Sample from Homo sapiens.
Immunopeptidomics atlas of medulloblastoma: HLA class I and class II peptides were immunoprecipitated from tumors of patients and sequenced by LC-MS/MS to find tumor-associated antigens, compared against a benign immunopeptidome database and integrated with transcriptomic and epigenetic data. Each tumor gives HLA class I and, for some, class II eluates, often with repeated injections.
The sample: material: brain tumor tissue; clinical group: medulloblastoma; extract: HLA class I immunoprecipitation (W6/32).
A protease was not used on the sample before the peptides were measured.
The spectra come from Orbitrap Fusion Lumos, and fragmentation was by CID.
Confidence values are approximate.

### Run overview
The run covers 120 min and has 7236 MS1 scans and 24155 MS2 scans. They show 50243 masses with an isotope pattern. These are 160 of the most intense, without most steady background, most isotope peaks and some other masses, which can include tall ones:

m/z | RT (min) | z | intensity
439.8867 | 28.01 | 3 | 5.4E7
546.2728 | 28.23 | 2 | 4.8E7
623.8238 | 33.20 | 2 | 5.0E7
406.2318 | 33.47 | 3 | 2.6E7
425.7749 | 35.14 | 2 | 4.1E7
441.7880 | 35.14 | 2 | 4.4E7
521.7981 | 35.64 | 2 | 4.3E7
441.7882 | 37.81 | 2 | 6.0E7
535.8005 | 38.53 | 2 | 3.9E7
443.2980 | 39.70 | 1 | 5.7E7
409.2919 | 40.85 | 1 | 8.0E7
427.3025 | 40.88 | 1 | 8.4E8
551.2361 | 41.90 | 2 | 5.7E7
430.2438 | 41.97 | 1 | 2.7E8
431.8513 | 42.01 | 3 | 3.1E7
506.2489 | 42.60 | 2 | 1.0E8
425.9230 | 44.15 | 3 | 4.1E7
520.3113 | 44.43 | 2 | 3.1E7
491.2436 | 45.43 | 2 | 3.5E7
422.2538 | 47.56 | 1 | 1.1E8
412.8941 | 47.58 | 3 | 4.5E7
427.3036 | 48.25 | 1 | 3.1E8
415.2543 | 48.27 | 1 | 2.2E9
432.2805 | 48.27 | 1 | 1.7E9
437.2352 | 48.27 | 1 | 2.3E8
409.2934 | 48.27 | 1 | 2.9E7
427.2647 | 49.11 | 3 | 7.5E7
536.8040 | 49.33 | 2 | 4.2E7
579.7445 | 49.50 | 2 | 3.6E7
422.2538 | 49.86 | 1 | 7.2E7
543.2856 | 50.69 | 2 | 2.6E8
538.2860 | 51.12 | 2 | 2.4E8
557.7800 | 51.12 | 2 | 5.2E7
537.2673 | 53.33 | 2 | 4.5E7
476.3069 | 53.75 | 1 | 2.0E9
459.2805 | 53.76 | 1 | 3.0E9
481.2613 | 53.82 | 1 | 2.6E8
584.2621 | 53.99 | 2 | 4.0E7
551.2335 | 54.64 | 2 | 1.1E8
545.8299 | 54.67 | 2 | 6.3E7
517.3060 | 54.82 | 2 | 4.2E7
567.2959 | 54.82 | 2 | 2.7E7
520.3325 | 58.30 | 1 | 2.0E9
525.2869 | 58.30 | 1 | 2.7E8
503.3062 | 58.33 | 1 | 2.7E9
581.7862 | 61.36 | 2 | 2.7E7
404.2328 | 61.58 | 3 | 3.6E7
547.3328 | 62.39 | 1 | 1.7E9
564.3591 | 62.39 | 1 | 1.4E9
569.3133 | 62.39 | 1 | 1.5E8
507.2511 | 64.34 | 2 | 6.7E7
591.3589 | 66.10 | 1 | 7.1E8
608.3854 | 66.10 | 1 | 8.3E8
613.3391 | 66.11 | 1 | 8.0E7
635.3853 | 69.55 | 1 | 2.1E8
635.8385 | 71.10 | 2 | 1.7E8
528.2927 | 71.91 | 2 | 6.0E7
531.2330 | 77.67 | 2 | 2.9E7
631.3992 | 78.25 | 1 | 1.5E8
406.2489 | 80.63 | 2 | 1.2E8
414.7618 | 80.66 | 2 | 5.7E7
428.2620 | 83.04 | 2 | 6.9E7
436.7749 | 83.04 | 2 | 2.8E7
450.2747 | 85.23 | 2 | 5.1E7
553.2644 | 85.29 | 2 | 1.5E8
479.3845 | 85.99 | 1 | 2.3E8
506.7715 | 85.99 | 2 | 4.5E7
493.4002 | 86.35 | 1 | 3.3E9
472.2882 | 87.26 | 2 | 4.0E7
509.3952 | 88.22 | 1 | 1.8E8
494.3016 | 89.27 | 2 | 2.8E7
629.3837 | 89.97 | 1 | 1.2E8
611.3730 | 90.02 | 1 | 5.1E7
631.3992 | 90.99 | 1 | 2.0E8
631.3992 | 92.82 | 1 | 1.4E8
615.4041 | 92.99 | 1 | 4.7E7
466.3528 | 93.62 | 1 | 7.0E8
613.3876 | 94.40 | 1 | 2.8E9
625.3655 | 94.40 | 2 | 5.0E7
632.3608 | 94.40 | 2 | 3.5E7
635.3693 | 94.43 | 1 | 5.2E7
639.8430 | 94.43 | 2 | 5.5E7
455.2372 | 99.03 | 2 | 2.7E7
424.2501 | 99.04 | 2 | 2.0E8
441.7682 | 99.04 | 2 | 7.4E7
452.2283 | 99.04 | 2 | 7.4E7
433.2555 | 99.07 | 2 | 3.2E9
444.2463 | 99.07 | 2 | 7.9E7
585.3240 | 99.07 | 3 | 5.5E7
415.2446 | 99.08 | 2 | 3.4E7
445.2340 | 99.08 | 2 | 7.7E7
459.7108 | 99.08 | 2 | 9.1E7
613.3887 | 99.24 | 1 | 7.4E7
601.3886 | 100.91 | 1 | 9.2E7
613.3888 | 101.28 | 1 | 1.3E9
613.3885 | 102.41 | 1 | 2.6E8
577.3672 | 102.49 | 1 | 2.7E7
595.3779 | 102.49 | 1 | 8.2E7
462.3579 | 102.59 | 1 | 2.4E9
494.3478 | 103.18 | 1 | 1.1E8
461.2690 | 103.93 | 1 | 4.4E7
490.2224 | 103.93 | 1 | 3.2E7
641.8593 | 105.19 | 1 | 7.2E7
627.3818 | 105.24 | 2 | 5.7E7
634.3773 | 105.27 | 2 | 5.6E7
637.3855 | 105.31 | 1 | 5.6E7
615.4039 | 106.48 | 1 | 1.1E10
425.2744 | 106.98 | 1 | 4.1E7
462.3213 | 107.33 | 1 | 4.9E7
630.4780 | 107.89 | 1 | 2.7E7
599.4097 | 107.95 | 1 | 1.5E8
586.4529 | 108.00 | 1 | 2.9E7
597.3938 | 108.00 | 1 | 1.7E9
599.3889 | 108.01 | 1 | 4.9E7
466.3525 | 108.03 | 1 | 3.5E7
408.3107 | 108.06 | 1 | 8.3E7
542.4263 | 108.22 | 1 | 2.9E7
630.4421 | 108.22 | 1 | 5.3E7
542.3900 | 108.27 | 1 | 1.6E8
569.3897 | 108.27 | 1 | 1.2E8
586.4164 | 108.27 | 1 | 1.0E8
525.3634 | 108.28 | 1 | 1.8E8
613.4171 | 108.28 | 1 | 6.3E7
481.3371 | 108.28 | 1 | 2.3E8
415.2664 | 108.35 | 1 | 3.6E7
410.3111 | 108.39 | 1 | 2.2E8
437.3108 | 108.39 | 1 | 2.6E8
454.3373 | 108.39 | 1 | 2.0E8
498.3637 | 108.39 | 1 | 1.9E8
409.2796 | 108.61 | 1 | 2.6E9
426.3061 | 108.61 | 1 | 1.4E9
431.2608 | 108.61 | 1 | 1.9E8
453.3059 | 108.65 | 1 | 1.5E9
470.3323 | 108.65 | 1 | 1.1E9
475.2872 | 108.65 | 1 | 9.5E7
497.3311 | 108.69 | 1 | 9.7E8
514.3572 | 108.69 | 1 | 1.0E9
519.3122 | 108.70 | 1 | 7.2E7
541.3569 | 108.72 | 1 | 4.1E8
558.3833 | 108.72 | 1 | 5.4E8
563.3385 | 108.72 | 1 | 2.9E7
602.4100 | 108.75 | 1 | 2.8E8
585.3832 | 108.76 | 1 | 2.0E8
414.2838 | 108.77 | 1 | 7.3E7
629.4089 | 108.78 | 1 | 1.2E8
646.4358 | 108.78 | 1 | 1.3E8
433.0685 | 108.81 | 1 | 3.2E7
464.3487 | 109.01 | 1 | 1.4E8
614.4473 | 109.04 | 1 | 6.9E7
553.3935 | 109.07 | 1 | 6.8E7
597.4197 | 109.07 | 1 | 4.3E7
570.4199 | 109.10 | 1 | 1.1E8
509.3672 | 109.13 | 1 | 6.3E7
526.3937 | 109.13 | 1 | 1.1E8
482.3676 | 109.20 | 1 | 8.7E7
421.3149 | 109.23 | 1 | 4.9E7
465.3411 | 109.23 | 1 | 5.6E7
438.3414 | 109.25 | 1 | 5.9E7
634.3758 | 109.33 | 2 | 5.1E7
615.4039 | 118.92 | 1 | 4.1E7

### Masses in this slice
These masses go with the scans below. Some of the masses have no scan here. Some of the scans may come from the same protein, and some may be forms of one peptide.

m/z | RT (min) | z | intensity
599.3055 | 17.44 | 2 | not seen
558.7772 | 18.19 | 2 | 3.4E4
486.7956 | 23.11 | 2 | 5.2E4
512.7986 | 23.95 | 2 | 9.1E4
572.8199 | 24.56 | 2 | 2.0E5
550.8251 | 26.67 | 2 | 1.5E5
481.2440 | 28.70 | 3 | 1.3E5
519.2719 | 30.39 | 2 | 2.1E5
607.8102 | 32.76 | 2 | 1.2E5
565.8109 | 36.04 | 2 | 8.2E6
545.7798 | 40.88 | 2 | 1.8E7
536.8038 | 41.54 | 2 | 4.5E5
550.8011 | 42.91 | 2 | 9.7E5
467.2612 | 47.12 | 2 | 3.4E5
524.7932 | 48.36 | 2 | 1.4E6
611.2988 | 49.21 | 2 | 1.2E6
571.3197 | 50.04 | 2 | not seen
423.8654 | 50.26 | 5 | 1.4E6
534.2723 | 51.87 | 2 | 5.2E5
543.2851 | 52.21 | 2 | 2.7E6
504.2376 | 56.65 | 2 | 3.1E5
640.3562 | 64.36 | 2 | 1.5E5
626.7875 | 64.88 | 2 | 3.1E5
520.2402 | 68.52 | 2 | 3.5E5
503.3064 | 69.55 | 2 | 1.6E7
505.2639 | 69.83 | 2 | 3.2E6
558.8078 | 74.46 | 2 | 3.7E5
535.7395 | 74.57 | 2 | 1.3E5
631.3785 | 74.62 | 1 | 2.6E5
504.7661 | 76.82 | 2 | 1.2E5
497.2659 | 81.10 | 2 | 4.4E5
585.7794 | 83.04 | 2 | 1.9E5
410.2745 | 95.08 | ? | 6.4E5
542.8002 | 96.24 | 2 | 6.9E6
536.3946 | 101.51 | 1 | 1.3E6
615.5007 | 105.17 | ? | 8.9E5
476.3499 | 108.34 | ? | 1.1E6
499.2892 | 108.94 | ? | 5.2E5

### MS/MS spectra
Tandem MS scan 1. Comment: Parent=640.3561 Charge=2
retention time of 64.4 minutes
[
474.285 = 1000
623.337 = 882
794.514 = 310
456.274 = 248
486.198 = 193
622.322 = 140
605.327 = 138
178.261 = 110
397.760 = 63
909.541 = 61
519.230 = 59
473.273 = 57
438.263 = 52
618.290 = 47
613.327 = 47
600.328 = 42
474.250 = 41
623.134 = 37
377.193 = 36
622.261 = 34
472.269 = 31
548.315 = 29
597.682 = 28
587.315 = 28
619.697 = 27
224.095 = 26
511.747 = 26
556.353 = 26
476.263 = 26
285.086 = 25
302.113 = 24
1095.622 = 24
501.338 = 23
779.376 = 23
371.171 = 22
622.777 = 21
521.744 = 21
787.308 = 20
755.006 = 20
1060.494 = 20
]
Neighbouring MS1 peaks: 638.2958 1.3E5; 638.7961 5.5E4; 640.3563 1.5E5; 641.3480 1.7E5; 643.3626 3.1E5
Peptide: SPWDPPVLIQK (90%)
From: Prolyl endopeptidase-like (PREPL, Q4J6C6)
Labelled peaks: y7 (794.514) | b4 (486.198) | y7(2+) (397.760) | y8 (909.541) | y9(2+) (548.315) | y9 (1095.622) | y4 (501.338) | b7 (779.376) | b3 (371.171)

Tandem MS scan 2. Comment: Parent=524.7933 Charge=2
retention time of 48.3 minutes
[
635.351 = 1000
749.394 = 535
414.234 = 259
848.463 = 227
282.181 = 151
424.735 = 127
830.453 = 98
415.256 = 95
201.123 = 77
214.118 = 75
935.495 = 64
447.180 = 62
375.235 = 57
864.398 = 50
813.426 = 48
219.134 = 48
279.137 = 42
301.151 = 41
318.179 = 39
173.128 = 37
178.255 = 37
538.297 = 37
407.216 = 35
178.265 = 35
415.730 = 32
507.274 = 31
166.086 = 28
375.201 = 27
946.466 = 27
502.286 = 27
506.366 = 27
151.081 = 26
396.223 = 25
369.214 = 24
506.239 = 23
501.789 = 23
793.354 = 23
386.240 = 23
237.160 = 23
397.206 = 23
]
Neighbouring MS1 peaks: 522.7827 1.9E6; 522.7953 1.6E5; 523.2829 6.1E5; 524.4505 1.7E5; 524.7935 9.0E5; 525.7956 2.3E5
Peptide: ISVNPYRSL (99%)
From: Unconventional myosin-Ib (MYO1B, O43795)
Labelled peaks: y5 (635.351) | y6 (749.394) | b4 (414.234) | y7 (848.463) | b3-H2O (282.181) | y7(2+) (424.735) | b7 (830.453) | b2 (201.123) | internal-VN (214.118) | y8 (935.495) | y3 (375.235) | b7-NH3 (813.426) | y2 (219.134) | internal-SVN (301.151) | y5(2+) (318.179) | a2 (173.128) | y4 (538.297) | b7-NH3(2+) (407.216) | b7(2+) (415.730) | y6(2+) (375.201) | b4-H2O (396.223) | a4 (386.240) | b4-NH3 (397.206)

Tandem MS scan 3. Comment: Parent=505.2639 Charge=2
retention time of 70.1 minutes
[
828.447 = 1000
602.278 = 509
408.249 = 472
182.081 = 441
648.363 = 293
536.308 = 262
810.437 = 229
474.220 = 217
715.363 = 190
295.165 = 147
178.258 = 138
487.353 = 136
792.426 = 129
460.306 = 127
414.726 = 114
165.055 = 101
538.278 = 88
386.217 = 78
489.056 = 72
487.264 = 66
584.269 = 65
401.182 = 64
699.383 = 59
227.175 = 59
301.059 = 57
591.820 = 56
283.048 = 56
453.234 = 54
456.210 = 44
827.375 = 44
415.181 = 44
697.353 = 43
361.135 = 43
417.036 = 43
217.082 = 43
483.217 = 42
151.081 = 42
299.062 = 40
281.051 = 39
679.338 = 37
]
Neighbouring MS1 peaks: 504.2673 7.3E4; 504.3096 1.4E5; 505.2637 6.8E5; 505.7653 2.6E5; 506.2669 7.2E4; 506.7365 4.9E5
Peptide: STGDLQLLY (95%)
From: Embryonal Fyn-associated substrate (EFS, O43281)
Labelled peaks: b8 (828.447) | b6 (602.278) | y3 (408.249) | y1 (182.081) | y4 (536.308) | b8-H2O (810.437) | b5 (474.220) | b7 (715.363) | y2 (295.165) | b6-H2O (584.269) | internal-LL (227.175) | b5-H2O (456.210) | b7-H2O (697.353) | b4 (361.135)

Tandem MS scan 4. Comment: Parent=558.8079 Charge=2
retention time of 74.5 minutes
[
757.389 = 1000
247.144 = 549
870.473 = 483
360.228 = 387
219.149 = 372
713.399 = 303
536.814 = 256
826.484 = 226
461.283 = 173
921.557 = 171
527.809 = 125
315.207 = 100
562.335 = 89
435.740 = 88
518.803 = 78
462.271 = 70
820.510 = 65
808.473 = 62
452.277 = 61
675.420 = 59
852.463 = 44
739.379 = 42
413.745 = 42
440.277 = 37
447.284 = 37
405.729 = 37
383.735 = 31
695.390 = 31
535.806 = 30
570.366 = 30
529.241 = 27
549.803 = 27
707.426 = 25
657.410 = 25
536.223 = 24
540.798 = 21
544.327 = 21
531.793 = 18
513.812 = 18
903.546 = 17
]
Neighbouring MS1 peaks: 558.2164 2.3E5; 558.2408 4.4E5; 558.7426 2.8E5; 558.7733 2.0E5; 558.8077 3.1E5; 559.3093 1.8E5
Peptide: VFLPLYHDL (99%)
From: Protein FAM161A (FAM161A, Q3B820)
Labelled peaks: y6 (757.389) | b2 (247.144) | b3 (360.228) | a2 (219.149) | y6-H2O (739.379) | b5 (570.366) | y4-H2O (529.241) | precursor-H2O(2+) (549.803)

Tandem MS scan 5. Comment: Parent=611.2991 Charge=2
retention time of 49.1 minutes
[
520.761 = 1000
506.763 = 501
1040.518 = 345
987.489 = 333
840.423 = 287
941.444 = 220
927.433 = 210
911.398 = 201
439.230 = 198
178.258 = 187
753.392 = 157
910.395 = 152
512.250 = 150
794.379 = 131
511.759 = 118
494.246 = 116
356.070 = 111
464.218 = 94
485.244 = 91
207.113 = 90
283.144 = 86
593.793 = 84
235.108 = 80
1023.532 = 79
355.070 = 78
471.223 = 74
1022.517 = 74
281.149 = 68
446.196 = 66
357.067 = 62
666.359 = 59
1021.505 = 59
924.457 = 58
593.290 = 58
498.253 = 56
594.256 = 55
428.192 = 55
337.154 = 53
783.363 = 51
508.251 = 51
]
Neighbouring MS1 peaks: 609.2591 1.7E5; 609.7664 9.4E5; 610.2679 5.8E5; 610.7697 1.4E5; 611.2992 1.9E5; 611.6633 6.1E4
Peptide: YAFSSNIYTR (99%)
From: Epidermal growth factor receptor kinase substrate 8 (EPS8, Q12929)
Labelled peaks: y9-H2O(2+) (520.761) | y9-H2O (1040.518) | y8 (987.489) | y7 (840.423) | y3 (439.230) | y6 (753.392) | y8(2+) (494.246) | y8-H2O(2+) (485.244) | a2 (207.113) | b2 (235.108) | y5 (666.359) | b7 (783.363)

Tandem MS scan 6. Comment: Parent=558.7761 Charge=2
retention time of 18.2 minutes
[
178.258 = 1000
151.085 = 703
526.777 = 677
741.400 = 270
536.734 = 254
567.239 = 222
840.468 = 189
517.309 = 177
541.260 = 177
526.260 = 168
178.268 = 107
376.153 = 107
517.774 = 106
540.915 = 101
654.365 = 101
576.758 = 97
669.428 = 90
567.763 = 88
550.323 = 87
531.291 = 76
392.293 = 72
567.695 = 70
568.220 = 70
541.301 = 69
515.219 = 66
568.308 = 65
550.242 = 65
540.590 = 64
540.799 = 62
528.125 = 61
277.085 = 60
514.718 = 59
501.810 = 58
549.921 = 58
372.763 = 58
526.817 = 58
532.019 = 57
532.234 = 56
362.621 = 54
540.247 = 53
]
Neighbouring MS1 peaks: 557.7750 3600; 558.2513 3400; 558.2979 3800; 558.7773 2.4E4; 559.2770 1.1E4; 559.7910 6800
Peptide: M(ox)EVSHTQRL (90%)
From: Roundabout homolog 4 (ROBO4, Q8WZ75)
Labelled peaks: precursor-CH4SO(2+) (526.777) | y6 (741.400) | y7 (840.468) | y4 (517.309) | b3 (376.153) | y5 (654.365) | b2 (277.085)

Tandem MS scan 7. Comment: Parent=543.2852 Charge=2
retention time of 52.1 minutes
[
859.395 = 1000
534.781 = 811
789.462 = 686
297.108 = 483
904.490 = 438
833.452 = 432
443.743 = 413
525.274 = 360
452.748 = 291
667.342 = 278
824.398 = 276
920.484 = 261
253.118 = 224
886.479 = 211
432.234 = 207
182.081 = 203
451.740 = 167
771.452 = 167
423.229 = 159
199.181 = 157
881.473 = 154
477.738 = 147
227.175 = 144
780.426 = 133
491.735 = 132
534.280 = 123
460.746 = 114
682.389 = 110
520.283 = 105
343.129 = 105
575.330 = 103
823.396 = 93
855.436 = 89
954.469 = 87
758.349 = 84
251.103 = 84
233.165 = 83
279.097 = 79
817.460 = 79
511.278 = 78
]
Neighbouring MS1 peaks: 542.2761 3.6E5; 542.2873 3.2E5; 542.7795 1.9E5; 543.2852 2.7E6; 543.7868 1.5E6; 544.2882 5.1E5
Peptide: FGTIRTIDY (99%)
From: RNA-binding protein 15 (RBM15, Q96T37)
Labelled peaks: b7 (789.462) | y2 (297.108) | b8 (904.490) | b8-H2O(2+) (443.743) | b8(2+) (452.748) | y5 (667.342) | y8-H2O (920.484) | b8-H2O (886.479) | y7-H2O(2+) (432.234) | y1 (182.081) | b7-H2O (771.452) | y7 (881.473) | y6 (780.426) | precursor-H2O(2+) (534.280) | y8-H2O(2+) (460.746) | b5 (575.330) | y2-H2O (279.097)

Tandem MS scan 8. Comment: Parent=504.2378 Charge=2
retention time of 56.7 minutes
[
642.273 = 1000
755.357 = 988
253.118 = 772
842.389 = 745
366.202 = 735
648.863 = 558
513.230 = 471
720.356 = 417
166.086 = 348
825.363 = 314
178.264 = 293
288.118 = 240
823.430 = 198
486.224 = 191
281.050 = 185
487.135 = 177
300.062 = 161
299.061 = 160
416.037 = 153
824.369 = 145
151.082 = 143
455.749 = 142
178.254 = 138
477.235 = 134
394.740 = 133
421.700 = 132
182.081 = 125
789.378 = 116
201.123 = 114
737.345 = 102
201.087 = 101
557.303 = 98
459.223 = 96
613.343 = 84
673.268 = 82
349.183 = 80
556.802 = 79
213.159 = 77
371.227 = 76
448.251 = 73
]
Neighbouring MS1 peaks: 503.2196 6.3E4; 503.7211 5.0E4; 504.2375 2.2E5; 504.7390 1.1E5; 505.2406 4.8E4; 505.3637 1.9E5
Peptide: AESPQELSF (99%)
From: Embryonal Fyn-associated substrate (EFS, O43281)
Labelled peaks: b6 (642.273) | b7 (755.357) | y2 (253.118) | b8 (842.389) | y3 (366.202) | b5 (513.230) | y6 (720.356) | y1 (166.086) | b8-NH3 (825.363) | b3 (288.118) | y4-H2O (477.235) | y7-H2O (789.378) | internal-LS (201.123) | b7-H2O (737.345) | b2 (201.087)

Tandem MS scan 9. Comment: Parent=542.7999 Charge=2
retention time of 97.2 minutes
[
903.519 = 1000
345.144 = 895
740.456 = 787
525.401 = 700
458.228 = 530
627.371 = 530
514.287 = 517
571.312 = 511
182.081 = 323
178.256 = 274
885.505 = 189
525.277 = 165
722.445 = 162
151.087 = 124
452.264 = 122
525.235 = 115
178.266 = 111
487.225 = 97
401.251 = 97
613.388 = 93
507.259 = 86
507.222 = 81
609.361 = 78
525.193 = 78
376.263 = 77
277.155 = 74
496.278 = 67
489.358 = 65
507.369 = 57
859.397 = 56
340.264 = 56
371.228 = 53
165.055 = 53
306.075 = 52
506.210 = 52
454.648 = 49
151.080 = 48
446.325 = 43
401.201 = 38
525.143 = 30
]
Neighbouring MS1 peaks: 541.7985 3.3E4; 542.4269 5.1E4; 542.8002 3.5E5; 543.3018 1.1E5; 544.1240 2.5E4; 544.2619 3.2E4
Peptide: TLADILLYY (99%)
From: Eukaryotic translation elongation factor 1 epsilon-1 (EEF1E1, O43324)
Labelled peaks: b8 (903.519) | y2 (345.144) | b7 (740.456) | y3 (458.228) | b6 (627.371) | b5 (514.287) | y4 (571.312) | y1 (182.081) | b8-H2O (885.505) | b7-H2O (722.445) | b6-H2O (609.361) | internal-LY (277.155) | b5-H2O (496.278) | b4 (401.201)

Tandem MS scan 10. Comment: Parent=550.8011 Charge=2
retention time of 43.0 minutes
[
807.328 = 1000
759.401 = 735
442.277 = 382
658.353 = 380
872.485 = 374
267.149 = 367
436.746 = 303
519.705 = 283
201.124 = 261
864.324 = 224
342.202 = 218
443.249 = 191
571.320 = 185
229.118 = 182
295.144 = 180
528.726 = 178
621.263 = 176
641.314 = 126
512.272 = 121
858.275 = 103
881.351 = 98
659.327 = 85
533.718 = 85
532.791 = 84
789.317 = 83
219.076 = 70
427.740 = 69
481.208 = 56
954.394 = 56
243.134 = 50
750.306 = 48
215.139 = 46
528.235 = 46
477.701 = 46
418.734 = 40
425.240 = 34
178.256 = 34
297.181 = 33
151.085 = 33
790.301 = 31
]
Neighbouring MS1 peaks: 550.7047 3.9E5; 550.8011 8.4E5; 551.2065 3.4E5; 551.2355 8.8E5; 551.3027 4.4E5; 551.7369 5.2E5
Peptide: DIITSEPVAR (99%)
From: BAH and coiled-coil domain-containing protein 1 (BAHCC1, Q9P281)
Labelled peaks: y7 (759.401) | y4 (442.277) | y6 (658.353) | y8 (872.485) | y8(2+) (436.746) | a2 (201.124) | b3 (342.202) | b4 (443.249) | y5 (571.320) | b2 (229.118) | b6-H2O (641.314) | b5-H2O (512.272) | b6 (659.327) | y8-H2O(2+) (427.740) | internal-IT (215.139) | b4-H2O (425.240)
Looks chimeric with: FFGETSHNY (2+), giving b2 (295.144) | b4 (481.208) | y5 (621.263) | y6 (750.306) | y7 (807.328) | y8 (954.394)

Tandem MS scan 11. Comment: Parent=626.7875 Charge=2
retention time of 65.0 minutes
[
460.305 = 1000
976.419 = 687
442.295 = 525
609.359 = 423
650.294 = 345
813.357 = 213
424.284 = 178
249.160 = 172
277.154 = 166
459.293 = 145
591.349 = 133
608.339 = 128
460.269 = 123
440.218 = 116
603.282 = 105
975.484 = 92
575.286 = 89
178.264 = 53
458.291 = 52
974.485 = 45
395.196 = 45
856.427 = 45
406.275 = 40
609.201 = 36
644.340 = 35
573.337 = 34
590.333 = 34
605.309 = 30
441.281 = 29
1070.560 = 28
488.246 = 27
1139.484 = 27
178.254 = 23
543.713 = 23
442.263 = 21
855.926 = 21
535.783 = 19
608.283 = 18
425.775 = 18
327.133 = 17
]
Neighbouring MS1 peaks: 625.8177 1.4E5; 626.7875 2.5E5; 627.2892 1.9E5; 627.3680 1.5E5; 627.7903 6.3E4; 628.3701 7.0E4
Peptide: IYYYPSFHY (99%)
From: Protein transport protein Sec24B (SEC24B, O95487)
Labelled peaks: y7 (976.419) | y5 (650.294) | y6 (813.357) | a2 (249.160) | b2 (277.154) | b3 (440.218) | b4 (603.282) | a4 (575.286) | y8 (1139.484)

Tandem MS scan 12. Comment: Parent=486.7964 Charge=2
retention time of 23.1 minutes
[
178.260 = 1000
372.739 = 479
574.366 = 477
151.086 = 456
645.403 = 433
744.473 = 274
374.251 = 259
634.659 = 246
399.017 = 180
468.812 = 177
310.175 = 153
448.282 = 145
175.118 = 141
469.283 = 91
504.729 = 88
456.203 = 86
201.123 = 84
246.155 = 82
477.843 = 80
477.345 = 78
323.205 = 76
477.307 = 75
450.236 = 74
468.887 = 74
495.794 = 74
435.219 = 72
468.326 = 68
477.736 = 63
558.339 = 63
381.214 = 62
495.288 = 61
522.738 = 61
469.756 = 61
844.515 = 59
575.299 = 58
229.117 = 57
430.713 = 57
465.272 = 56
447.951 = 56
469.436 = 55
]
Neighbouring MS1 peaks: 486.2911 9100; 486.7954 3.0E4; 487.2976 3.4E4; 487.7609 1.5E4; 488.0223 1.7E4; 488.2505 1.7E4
Peptide: EVVASIKAR (99%)
From: Na(+)/H(+) exchange regulatory cofactor NHE-RF2 (NHERF2, Q15599)
Labelled peaks: y7(2+) (372.739) | y5 (574.366) | y6 (645.403) | y7 (744.473) | y3 (374.251) | b3-H2O (310.175) | y1 (175.118) | a2 (201.123) | y2 (246.155) | y6(2+) (323.205) | b4-H2O (381.214) | b2 (229.117)

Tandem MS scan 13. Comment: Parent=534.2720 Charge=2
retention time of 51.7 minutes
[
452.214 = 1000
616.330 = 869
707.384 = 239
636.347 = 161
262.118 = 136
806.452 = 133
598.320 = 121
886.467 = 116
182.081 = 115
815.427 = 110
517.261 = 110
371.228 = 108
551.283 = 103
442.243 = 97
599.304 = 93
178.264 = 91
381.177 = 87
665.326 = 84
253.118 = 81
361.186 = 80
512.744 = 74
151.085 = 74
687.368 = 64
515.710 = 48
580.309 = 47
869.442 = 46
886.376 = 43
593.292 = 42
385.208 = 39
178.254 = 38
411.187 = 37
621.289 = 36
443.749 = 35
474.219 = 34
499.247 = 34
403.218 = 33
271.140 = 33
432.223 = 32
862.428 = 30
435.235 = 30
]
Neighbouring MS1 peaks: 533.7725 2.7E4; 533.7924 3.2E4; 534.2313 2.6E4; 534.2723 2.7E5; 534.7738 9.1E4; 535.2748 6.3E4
Peptide: STTLNVAQAY (99%)
From: Unconventional myosin-Ib (MYO1B, O43795)
Labelled peaks: y4 (452.214) | b6 (616.330) | b6-H2O (598.320) | b9 (886.467) | y1 (182.081) | b8 (815.427) | b5 (517.261) | y5 (551.283) | b6-NH3 (599.304) | y3 (381.177) | y6 (665.326) | y2 (253.118) | b7 (687.368) | b9-NH3 (869.442) | b4-H2O (385.208) | b5-H2O (499.247) | b4 (403.218) | internal-AQA (271.140) | y8-NH3 (862.428)

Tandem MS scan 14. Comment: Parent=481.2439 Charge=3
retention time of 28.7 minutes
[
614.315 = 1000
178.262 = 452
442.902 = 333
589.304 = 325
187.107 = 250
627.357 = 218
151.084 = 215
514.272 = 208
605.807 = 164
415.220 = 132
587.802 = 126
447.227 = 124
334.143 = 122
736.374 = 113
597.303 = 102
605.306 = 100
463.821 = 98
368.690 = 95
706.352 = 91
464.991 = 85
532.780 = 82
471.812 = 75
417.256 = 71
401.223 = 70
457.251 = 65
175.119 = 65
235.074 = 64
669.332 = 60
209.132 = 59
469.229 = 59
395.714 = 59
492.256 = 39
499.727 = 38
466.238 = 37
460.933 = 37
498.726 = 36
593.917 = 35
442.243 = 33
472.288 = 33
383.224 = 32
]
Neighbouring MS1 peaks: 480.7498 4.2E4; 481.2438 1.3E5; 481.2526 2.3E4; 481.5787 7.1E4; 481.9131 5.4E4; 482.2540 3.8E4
Peptide: DVYRATFGDNKR (99%)
From: Prolyl endopeptidase-like (PREPL, Q4J6C6)
Labelled peaks: y10(2+) (614.315) | y11(3+) (442.902) | y5 (589.304) | a2 (187.107) | y4-H2O (514.272) | y10-NH3(2+) (605.807) | y6 (736.374) | b5 (605.306) | y6(2+) (368.690) | b6 (706.352) | y9(2+) (532.780) | y3 (417.256) | y1 (175.119) | y3(2+) (209.132) | internal-YRAT (492.256)

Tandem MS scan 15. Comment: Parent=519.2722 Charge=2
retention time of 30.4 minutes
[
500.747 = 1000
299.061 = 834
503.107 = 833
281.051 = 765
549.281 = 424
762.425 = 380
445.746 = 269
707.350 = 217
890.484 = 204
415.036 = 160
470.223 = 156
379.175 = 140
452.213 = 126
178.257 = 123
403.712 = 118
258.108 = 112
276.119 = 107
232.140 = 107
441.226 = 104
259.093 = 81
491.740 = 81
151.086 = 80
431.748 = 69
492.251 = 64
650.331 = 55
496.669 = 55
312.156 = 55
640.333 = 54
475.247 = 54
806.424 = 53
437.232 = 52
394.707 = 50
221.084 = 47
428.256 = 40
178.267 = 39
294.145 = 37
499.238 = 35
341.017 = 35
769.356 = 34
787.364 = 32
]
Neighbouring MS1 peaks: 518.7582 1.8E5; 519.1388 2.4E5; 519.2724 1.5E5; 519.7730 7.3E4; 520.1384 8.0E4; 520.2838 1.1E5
Peptide: GVLQGHAVQE (90%)
From: Alpha-1-antiproteinase (SERPINA1, P34955, Bos taurus), a common contaminant
Labelled peaks: b8 (762.425) | b9(2+) (445.746) | b9 (890.484) | y2-H2O (258.108) | y2 (276.119) | y8(2+) (441.226) | y2-NH3 (259.093) | b9-NH3(2+) (437.232)
Looks chimeric with: ETVGTGIM(ox)GR (2+), giving y2 (232.140) | y3 (379.175) | y5 (549.281) | y6 (650.331) | y7 (707.350) | y8 (806.424)

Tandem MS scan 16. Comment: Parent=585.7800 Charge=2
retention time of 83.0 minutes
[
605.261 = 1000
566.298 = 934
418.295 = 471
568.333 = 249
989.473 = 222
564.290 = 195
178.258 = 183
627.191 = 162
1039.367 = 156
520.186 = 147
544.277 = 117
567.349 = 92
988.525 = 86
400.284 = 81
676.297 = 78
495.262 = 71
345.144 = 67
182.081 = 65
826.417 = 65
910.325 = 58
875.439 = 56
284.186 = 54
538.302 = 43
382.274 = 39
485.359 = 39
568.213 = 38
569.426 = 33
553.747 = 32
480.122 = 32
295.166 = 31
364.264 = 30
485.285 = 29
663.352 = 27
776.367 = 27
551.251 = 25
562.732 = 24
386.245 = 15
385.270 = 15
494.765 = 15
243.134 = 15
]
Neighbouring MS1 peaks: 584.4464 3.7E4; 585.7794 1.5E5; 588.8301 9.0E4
Peptide: YLFAAPYYY (99%)
From: Leucine-zipper-like transcriptional regulator 1 (LZTR1, Q8N653)
Labelled peaks: y4 (605.261) | b5 (566.298) | b8 (989.473) | y5 (676.297) | b4 (495.262) | y2 (345.144) | y1 (182.081) | b7 (826.417) | a5 (538.302) | b6 (663.352)

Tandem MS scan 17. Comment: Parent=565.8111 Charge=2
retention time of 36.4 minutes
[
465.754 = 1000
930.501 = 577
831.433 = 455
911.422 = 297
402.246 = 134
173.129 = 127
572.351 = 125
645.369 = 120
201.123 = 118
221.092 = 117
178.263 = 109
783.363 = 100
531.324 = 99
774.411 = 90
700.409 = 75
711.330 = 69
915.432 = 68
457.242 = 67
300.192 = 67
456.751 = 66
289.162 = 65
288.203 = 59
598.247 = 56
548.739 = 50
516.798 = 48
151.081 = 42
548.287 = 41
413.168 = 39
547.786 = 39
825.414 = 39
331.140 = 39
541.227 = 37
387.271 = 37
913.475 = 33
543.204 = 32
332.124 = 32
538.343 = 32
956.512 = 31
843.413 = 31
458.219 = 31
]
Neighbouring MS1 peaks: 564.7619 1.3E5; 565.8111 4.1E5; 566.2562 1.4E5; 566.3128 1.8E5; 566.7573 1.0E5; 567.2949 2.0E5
Peptide: TVVGENGSVLR (99%)
From: Inner centromere protein (INCENP, Q9NQS7)
Labelled peaks: y9(2+) (465.754) | y9 (930.501) | y8 (831.433) | a2 (173.129) | y6 (645.369) | b2 (201.123) | y5 (531.324) | y7 (774.411) | y9-NH3(2+) (457.242) | b3 (300.192) | y9-H2O(2+) (456.751) | y2 (288.203) | b9-H2O (825.414) | y3 (387.271) | y9-NH3 (913.475) | b10 (956.512) | b9 (843.413)

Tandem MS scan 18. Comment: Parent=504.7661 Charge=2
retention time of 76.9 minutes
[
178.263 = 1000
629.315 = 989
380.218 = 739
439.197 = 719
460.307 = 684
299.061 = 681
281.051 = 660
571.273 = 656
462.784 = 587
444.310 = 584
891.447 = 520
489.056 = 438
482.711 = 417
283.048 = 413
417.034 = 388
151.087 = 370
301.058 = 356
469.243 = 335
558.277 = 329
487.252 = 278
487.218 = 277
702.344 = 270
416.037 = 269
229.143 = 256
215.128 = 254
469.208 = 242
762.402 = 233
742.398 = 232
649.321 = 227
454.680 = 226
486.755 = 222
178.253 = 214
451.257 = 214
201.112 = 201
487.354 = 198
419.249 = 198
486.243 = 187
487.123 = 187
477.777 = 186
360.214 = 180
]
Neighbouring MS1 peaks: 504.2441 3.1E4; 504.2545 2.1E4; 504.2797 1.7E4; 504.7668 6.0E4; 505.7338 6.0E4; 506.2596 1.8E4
Peptide: VETDLALTF (90%)
From: Phosphofurin acidic cluster sorting protein 2 (PACS2, Q86VP3)
Labelled peaks: b6 (629.315) | y3 (380.218) | y8-H2O (891.447) | b5 (558.277) | y7-H2O (762.402) | b7 (742.398) | y4 (451.257)

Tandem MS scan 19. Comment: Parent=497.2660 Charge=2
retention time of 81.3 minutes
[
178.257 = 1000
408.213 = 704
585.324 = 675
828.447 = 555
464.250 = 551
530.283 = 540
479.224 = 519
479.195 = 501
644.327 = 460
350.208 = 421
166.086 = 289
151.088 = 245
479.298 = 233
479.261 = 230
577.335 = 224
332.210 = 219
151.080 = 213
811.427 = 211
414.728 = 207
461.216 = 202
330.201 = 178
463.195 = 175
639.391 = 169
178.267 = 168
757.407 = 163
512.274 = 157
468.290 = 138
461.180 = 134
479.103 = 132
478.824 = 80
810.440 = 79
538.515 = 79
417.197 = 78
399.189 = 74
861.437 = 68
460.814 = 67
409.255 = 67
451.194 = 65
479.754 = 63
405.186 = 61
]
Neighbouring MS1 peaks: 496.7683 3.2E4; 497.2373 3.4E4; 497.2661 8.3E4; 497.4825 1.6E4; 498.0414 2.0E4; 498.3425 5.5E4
Peptide: SETVLNLAF (99%)
From: Anaphase-promoting complex subunit 5 (ANAPC5, Q9UJX4)
Labelled peaks: b8 (828.447) | y4 (464.250) | b5 (530.283) | b6 (644.327) | y3 (350.208) | y1 (166.086) | y5 (577.335) | b8-NH3 (811.427) | b7 (757.407) | b5-H2O (512.274) | b8-H2O (810.440) | b4 (417.197) | b4-H2O (399.189)

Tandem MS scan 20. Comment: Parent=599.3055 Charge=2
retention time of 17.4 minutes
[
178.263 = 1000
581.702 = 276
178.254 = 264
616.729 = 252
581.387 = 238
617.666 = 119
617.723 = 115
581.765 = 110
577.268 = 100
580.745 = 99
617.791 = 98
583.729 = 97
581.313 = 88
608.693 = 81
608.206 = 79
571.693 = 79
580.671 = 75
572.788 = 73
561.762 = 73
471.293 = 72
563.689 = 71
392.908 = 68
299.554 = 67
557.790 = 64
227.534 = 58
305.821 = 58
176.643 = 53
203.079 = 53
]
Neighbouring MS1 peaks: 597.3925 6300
Peptide: not identified

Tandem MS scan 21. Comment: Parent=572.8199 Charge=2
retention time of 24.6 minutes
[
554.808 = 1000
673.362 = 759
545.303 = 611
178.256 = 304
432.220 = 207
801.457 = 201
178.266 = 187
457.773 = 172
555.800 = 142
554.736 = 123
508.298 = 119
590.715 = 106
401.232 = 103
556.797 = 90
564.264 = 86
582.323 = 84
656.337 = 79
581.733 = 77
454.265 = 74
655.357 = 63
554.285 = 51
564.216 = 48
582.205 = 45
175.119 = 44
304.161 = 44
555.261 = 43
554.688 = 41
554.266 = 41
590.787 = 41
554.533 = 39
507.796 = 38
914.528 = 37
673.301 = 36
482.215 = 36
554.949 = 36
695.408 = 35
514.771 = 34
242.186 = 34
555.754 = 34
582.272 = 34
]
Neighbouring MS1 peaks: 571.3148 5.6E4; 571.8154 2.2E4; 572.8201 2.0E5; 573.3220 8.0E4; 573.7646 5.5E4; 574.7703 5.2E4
Peptide: ETIKQLQER (99%)
From: Far upstream element-binding protein 2 (KHSRP, Q92945) (or a close relative)
Labelled peaks: y5 (673.362) | y4 (545.303) | y3 (432.220) | y6 (801.457) | y7(2+) (457.773) | y8(2+) (508.298) | y6(2+) (401.232) | b5-H2O (582.323) | y5-NH3 (656.337) | b4-H2O (454.265) | y5-H2O (655.357) | y1 (175.119) | y2 (304.161) | b6-H2O (695.408) | internal-IK (242.186)

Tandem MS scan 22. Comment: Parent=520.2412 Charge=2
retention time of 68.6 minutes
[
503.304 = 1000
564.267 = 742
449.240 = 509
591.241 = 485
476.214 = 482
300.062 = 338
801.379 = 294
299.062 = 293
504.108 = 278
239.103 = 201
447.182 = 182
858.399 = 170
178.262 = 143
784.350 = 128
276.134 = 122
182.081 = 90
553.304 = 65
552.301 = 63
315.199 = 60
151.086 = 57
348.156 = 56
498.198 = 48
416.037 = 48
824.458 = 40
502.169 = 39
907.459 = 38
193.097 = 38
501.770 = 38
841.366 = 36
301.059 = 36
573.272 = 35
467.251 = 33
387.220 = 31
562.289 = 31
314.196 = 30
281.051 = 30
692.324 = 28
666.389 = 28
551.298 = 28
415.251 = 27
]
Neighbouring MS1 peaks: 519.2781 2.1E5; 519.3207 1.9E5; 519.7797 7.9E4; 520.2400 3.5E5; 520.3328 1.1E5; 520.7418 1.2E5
Peptide: AEFQDPLGY (99%)
From: Lysine-specific demethylase 5D (KDM5D, Q9BY66)
Labelled peaks: y5 (564.267) | y4 (449.240) | b5 (591.241) | b4 (476.214) | b7 (801.379) | y2 (239.103) | b8 (858.399) | b7-NH3 (784.350) | internal-FQ (276.134) | y1 (182.081) | b3 (348.156) | b8-NH3 (841.366) | y6 (692.324)

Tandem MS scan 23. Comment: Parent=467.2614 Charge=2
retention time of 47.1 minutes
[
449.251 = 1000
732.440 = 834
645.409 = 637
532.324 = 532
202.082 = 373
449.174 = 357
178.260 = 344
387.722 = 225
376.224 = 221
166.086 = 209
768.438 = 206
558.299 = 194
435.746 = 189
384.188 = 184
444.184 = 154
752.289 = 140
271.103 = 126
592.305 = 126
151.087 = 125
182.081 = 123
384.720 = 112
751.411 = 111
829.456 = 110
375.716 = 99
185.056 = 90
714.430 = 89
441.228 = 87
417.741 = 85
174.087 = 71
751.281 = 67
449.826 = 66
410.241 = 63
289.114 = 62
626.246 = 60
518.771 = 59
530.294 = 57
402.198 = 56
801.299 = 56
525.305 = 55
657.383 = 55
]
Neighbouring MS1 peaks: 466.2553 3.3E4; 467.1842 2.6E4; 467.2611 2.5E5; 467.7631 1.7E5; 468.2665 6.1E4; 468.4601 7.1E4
Peptide: NSSIRPIF (99%)
From: Protein regulator of cytokinesis 1 (PRC1, O43663)
Labelled peaks: y6 (732.440) | y5 (645.409) | y4 (532.324) | b2 (202.082) | y3 (376.224) | y1 (166.086) | b7 (768.438) | b5 (558.299) | b4-H2O (384.188) | b3-H2O (271.103) | b7(2+) (384.720) | b7-NH3 (751.411) | b7-H2O(2+) (375.716) | b2-NH3 (185.056) | y6-H2O (714.430) | a2 (174.087) | y7(2+) (410.241) | b3 (289.114) | b4 (402.198)

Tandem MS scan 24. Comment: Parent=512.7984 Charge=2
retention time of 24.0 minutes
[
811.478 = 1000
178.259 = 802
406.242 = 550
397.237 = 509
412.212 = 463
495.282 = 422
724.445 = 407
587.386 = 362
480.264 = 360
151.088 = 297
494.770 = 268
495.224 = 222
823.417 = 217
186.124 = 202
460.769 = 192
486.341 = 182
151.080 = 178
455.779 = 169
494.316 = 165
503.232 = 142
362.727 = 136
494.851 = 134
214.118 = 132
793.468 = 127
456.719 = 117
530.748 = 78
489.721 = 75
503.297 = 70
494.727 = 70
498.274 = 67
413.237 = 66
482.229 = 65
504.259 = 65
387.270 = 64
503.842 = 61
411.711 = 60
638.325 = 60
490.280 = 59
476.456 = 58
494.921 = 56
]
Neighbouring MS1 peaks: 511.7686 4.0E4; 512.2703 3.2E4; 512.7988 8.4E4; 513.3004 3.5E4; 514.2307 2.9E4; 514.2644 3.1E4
Peptide: NVSHTVVLR (99%)
From: Translocon-associated protein subunit beta (SSR2, P43308)
Labelled peaks: y7 (811.478) | y7(2+) (406.242) | y7-H2O(2+) (397.237) | y6 (724.445) | y5 (587.386) | a2 (186.124) | y4 (486.341) | y8(2+) (455.779) | y6(2+) (362.727) | b2 (214.118) | y7-H2O (793.468) | y3 (387.270) | b6 (638.325)

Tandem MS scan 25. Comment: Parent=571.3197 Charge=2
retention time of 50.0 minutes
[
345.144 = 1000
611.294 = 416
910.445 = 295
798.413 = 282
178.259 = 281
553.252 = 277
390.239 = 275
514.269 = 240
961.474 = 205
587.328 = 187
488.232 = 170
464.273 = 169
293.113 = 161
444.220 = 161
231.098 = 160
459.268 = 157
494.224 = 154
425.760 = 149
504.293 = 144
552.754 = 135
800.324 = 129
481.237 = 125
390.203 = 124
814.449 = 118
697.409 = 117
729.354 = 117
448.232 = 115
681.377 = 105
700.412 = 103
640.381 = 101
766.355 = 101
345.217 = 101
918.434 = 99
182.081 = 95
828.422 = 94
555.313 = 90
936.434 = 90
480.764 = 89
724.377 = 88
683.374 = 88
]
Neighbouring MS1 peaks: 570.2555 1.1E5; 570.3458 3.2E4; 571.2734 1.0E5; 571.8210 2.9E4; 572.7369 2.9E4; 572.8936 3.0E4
Peptide: DVLNIQGVQR (90%)
From: Cytoplasmic dynein 1 heavy chain 1 (DYNC1H1, Q14204)
Labelled peaks: y5 (587.328) | y8(2+) (464.273) | y4 (459.268) | y7 (814.449) | y6 (700.412) | b5 (555.313) | b6 (683.374)
Looks chimeric with: TENDIRVM(ox)F (2+), giving b2 (231.098) | y5 (681.377) | b6 (729.354) | b7 (828.422) | y7 (910.445)

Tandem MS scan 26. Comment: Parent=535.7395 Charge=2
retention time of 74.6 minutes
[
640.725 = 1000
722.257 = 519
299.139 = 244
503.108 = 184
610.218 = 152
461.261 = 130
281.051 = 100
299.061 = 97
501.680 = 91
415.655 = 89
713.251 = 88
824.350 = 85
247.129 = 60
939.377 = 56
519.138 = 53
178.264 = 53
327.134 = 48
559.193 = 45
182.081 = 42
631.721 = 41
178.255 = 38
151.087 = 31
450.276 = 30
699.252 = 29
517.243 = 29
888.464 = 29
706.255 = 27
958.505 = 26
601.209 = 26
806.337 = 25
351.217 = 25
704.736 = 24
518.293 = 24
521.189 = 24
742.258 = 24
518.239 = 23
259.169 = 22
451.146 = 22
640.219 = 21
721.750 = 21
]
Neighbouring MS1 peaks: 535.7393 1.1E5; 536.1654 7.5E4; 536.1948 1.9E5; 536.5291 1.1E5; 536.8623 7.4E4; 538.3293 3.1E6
Peptide: EEM(ox)GFTIDI (90%)
From: Paraspeckle component 1 (PSPC1, Q8WXF1)
Labelled peaks: b5 (610.218) | y4 (461.261) | b7 (824.350) | y2 (247.129) | b8 (939.377) | b7-H2O (806.337)

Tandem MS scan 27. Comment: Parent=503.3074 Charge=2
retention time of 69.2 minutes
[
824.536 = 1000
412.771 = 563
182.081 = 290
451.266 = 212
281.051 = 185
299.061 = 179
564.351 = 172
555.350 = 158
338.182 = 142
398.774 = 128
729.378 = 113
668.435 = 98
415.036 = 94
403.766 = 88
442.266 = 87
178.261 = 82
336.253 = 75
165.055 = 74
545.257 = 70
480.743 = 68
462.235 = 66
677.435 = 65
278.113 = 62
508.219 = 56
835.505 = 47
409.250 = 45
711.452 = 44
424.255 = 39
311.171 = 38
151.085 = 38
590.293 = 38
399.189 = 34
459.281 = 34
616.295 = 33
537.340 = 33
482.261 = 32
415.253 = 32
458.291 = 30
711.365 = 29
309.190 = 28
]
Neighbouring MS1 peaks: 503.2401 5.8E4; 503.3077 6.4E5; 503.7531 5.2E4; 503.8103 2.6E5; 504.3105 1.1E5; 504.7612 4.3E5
Peptide: GLSALLLRY (85%) or TGLGILRLY (10%)
The evidence is split between these peptides.
From: Maestro heat-like repeat-containing protein family member 1 (MROH1, Q8NDA8)
Labelled peaks (best match): b8 (824.536) | b8(2+) (412.771) | y1 (182.081) | y3 (451.266) | y4 (564.351) | b6 (555.350) | y2 (338.182) | b7 (668.435) | b8-H2O(2+) (403.766) | b5 (442.266) | y5 (677.435) | y7 (835.505) | y7-H2O(2+) (409.250) | b5-H2O (424.255) | b4-H2O (311.171) | b6-H2O (537.340)

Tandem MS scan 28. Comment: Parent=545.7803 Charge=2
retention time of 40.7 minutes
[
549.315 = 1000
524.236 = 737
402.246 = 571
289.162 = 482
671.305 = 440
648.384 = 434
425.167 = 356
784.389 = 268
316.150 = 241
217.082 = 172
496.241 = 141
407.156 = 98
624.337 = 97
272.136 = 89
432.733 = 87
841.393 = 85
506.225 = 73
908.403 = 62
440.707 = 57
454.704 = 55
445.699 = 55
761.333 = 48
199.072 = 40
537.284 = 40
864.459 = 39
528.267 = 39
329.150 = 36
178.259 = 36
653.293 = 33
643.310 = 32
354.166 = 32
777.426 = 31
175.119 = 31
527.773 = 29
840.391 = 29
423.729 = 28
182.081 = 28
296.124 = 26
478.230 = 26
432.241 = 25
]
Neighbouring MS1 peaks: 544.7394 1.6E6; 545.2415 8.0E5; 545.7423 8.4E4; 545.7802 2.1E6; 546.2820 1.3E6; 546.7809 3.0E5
Peptide: EPSEVFINR (99%)
From: Paraspeckle component 1 (PSPC1, Q8WXF1)
Labelled peaks: y4 (549.315) | b5-H2O (524.236) | y3 (402.246) | y2 (289.162) | b6-H2O (671.305) | y5 (648.384) | b4-H2O (425.167) | b7-H2O (784.389) | internal-SEV (316.150) | internal-SE (217.082) | y2-NH3 (272.136) | y7(2+) (432.733) | internal-SE-H2O (199.072) | y7 (864.459) | y6 (777.426) | y1 (175.119) | y7-H2O(2+) (423.729) | b3-H2O (296.124)

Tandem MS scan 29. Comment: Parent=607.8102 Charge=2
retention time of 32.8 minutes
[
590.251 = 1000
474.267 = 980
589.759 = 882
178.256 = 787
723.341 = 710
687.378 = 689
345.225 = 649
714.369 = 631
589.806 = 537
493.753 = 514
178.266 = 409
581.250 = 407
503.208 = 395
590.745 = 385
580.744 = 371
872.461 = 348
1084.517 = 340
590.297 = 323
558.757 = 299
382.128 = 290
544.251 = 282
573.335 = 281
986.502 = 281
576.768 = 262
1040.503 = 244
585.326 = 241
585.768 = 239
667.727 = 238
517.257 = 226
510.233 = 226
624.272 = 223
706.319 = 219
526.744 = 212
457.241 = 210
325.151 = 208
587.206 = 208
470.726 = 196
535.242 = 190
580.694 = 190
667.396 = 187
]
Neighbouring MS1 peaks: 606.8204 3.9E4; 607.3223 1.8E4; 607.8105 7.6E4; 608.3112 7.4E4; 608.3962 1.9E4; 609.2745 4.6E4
Peptide: EVNGQNVEGLR (99%)
From: Na(+)/H(+) exchange regulatory cofactor NHE-RF2 (NHERF2, Q15599)
Labelled peaks: y4 (474.267) | b7-H2O (723.341) | y6 (687.378) | y3 (345.225) | y9(2+) (493.753) | y8 (872.461) | y5 (573.335) | y9 (986.502) | b10 (1040.503) | b5-H2O (510.233) | b6-H2O (624.272) | y4-NH3 (457.241) | b3-H2O (325.151)

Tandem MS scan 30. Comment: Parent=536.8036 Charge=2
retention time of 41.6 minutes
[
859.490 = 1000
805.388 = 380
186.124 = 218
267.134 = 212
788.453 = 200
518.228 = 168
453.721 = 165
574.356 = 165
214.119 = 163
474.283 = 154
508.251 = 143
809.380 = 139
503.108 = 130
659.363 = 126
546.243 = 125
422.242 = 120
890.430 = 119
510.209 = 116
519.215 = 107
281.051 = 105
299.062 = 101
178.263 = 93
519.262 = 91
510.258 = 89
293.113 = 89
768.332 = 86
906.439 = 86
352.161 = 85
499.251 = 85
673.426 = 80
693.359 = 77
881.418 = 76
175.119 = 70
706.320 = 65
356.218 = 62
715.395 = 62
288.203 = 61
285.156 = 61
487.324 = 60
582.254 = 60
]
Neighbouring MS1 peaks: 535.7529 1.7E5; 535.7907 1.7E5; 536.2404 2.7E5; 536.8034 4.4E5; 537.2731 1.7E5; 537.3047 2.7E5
Peptide: NVADVSVLQK (99%)
From: Cytoplasmic dynein 1 heavy chain 1 (DYNC1H1, Q14204)
Labelled peaks: y8 (859.490) | a2 (186.124) | y7 (788.453) | y5 (574.356) | b2 (214.119) | b5 (499.251) | y6 (673.426) | b3 (285.156) | y4 (487.324)

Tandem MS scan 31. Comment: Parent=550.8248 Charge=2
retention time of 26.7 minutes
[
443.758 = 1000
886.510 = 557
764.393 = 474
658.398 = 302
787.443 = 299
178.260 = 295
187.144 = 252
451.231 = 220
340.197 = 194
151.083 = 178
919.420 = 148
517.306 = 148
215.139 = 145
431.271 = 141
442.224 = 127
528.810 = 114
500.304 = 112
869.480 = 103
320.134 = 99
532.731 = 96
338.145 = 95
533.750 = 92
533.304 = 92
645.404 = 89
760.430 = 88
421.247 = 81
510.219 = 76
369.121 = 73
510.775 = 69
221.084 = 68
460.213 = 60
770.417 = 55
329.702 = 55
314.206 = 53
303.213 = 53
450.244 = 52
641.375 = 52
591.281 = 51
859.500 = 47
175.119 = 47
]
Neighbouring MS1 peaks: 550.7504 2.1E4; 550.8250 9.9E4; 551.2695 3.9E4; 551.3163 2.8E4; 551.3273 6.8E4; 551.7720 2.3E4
Peptide: TIVENIQKR (99%)
From: DNA polymerase alpha catalytic subunit (POLA1, P09884)
Labelled peaks: y7(2+) (443.758) | y7 (886.510) | y5 (658.398) | y6 (787.443) | a2 (187.144) | b2 (215.139) | y3 (431.271) | y8(2+) (500.304) | y7-NH3 (869.480) | y6-NH3 (770.417) | y5(2+) (329.702) | b3 (314.206) | y2 (303.213) | y5-NH3 (641.375) | y1 (175.119)

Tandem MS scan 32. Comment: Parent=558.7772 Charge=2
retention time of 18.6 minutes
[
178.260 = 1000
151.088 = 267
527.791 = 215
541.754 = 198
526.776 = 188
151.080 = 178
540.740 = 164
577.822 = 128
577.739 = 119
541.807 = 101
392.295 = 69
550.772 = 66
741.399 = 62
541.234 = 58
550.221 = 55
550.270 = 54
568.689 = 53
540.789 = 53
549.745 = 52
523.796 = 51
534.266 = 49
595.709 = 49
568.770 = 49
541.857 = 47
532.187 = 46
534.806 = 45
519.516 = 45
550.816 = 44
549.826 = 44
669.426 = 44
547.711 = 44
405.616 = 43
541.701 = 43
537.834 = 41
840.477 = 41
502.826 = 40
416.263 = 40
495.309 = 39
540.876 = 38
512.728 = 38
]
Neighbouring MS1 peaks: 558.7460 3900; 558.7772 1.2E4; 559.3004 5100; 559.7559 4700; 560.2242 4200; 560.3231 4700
Peptide: M(ox)EVSHTQRL (90%)
From: Roundabout homolog 4 (ROBO4, Q8WZ75)
Labelled peaks: precursor-CH4SO(2+) (526.776) | precursor-NH3(2+) M+1 (550.772) | y6 (741.399) | precursor-NH3(2+) (550.270) | y7 (840.477) | y3 (416.263)

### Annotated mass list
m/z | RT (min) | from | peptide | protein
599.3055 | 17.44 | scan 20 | no label | -
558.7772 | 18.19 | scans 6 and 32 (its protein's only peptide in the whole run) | M(ox)EVSHTQRL | ROBO4 (rests on one peptide)
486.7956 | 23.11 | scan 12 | EVVASIKAR | NHERF2
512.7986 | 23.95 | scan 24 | NVSHTVVLR | SSR2
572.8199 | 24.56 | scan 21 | ETIKQLQER | KHSRP (or a close relative)
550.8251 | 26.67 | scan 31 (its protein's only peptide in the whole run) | TIVENIQKR | POLA1 (rests on one peptide)
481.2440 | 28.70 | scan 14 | DVYRATFGDNKR | PREPL
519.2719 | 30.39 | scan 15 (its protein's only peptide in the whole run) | GVLQGHAVQE | SERPINA1 of Bos taurus, a contaminant (rests on one peptide)
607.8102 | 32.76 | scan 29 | EVNGQNVEGLR | NHERF2
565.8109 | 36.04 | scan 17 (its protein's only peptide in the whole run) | TVVGENGSVLR | INCENP (rests on one peptide)
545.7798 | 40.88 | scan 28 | EPSEVFINR | PSPC1
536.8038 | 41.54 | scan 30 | NVADVSVLQK | DYNC1H1
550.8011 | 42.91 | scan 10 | DIITSEPVAR | BAHCC1
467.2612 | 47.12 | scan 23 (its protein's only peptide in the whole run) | NSSIRPIF | PRC1 (rests on one peptide)
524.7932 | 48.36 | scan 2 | ISVNPYRSL | MYO1B
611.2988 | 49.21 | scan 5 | YAFSSNIYTR | EPS8
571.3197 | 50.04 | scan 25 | DVLNIQGVQR | DYNC1H1
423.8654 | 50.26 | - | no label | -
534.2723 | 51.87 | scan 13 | STTLNVAQAY | MYO1B
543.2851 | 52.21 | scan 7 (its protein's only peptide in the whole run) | FGTIRTIDY | RBM15 (rests on one peptide)
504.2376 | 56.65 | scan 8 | AESPQELSF | EFS
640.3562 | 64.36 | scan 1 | SPWDPPVLIQK | PREPL
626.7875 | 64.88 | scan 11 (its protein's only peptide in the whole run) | IYYYPSFHY | SEC24B (rests on one peptide)
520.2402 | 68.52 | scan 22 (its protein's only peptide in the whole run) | AEFQDPLGY | KDM5D (rests on one peptide)
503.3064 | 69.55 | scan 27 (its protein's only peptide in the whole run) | GLSALLLRY | MROH1 (rests on one peptide)
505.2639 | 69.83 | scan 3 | STGDLQLLY | EFS
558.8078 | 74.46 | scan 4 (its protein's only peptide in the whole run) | VFLPLYHDL | FAM161A (rests on one peptide)
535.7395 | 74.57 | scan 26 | EEM(ox)GFTIDI | PSPC1
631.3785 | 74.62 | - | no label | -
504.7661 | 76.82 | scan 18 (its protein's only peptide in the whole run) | VETDLALTF | PACS2 (rests on one peptide)
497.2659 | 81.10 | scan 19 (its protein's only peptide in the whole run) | SETVLNLAF | ANAPC5 (rests on one peptide)
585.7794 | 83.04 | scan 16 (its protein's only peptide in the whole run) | YLFAAPYYY | LZTR1 (rests on one peptide)
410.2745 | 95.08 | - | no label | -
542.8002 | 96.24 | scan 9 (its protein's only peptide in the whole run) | TLADILLYY | EEF1E1 (rests on one peptide)
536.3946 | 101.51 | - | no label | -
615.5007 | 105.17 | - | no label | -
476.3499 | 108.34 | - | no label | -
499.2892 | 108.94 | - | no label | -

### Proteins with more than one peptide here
- Scans 1 and 14: 2 peptides of Prolyl endopeptidase-like (PREPL, Q4J6C6). These scans cover residues 229-240 and 284-294 of its 727 residues.
- Scans 2 and 13: 2 peptides of Unconventional myosin-Ib (MYO1B, O43795). These scans cover residues 53-61 and 337-346 of its 1136 residues.
- Scans 3 and 8: 2 peptides of Embryonal Fyn-associated substrate (EFS, O43281). These scans cover residues 18-26 and 429-437 of its 561 residues.
- Scans 12 and 29: 2 peptides of Na(+)/H(+) exchange regulatory cofactor NHE-RF2 (NHERF2, Q15599). These scans cover residues 198-208 and 211-219 of its 337 residues.
- Scans 25 and 30: 2 peptides of Cytoplasmic dynein 1 heavy chain 1 (DYNC1H1, Q14204). These scans cover residues 23-32 and 1590-1599 of its 4646 residues.
- Scans 26 and 28: 2 peptides of Paraspeckle component 1 (PSPC1, Q8WXF1). These scans cover residues 59-67 and 107-115 of its 523 residues.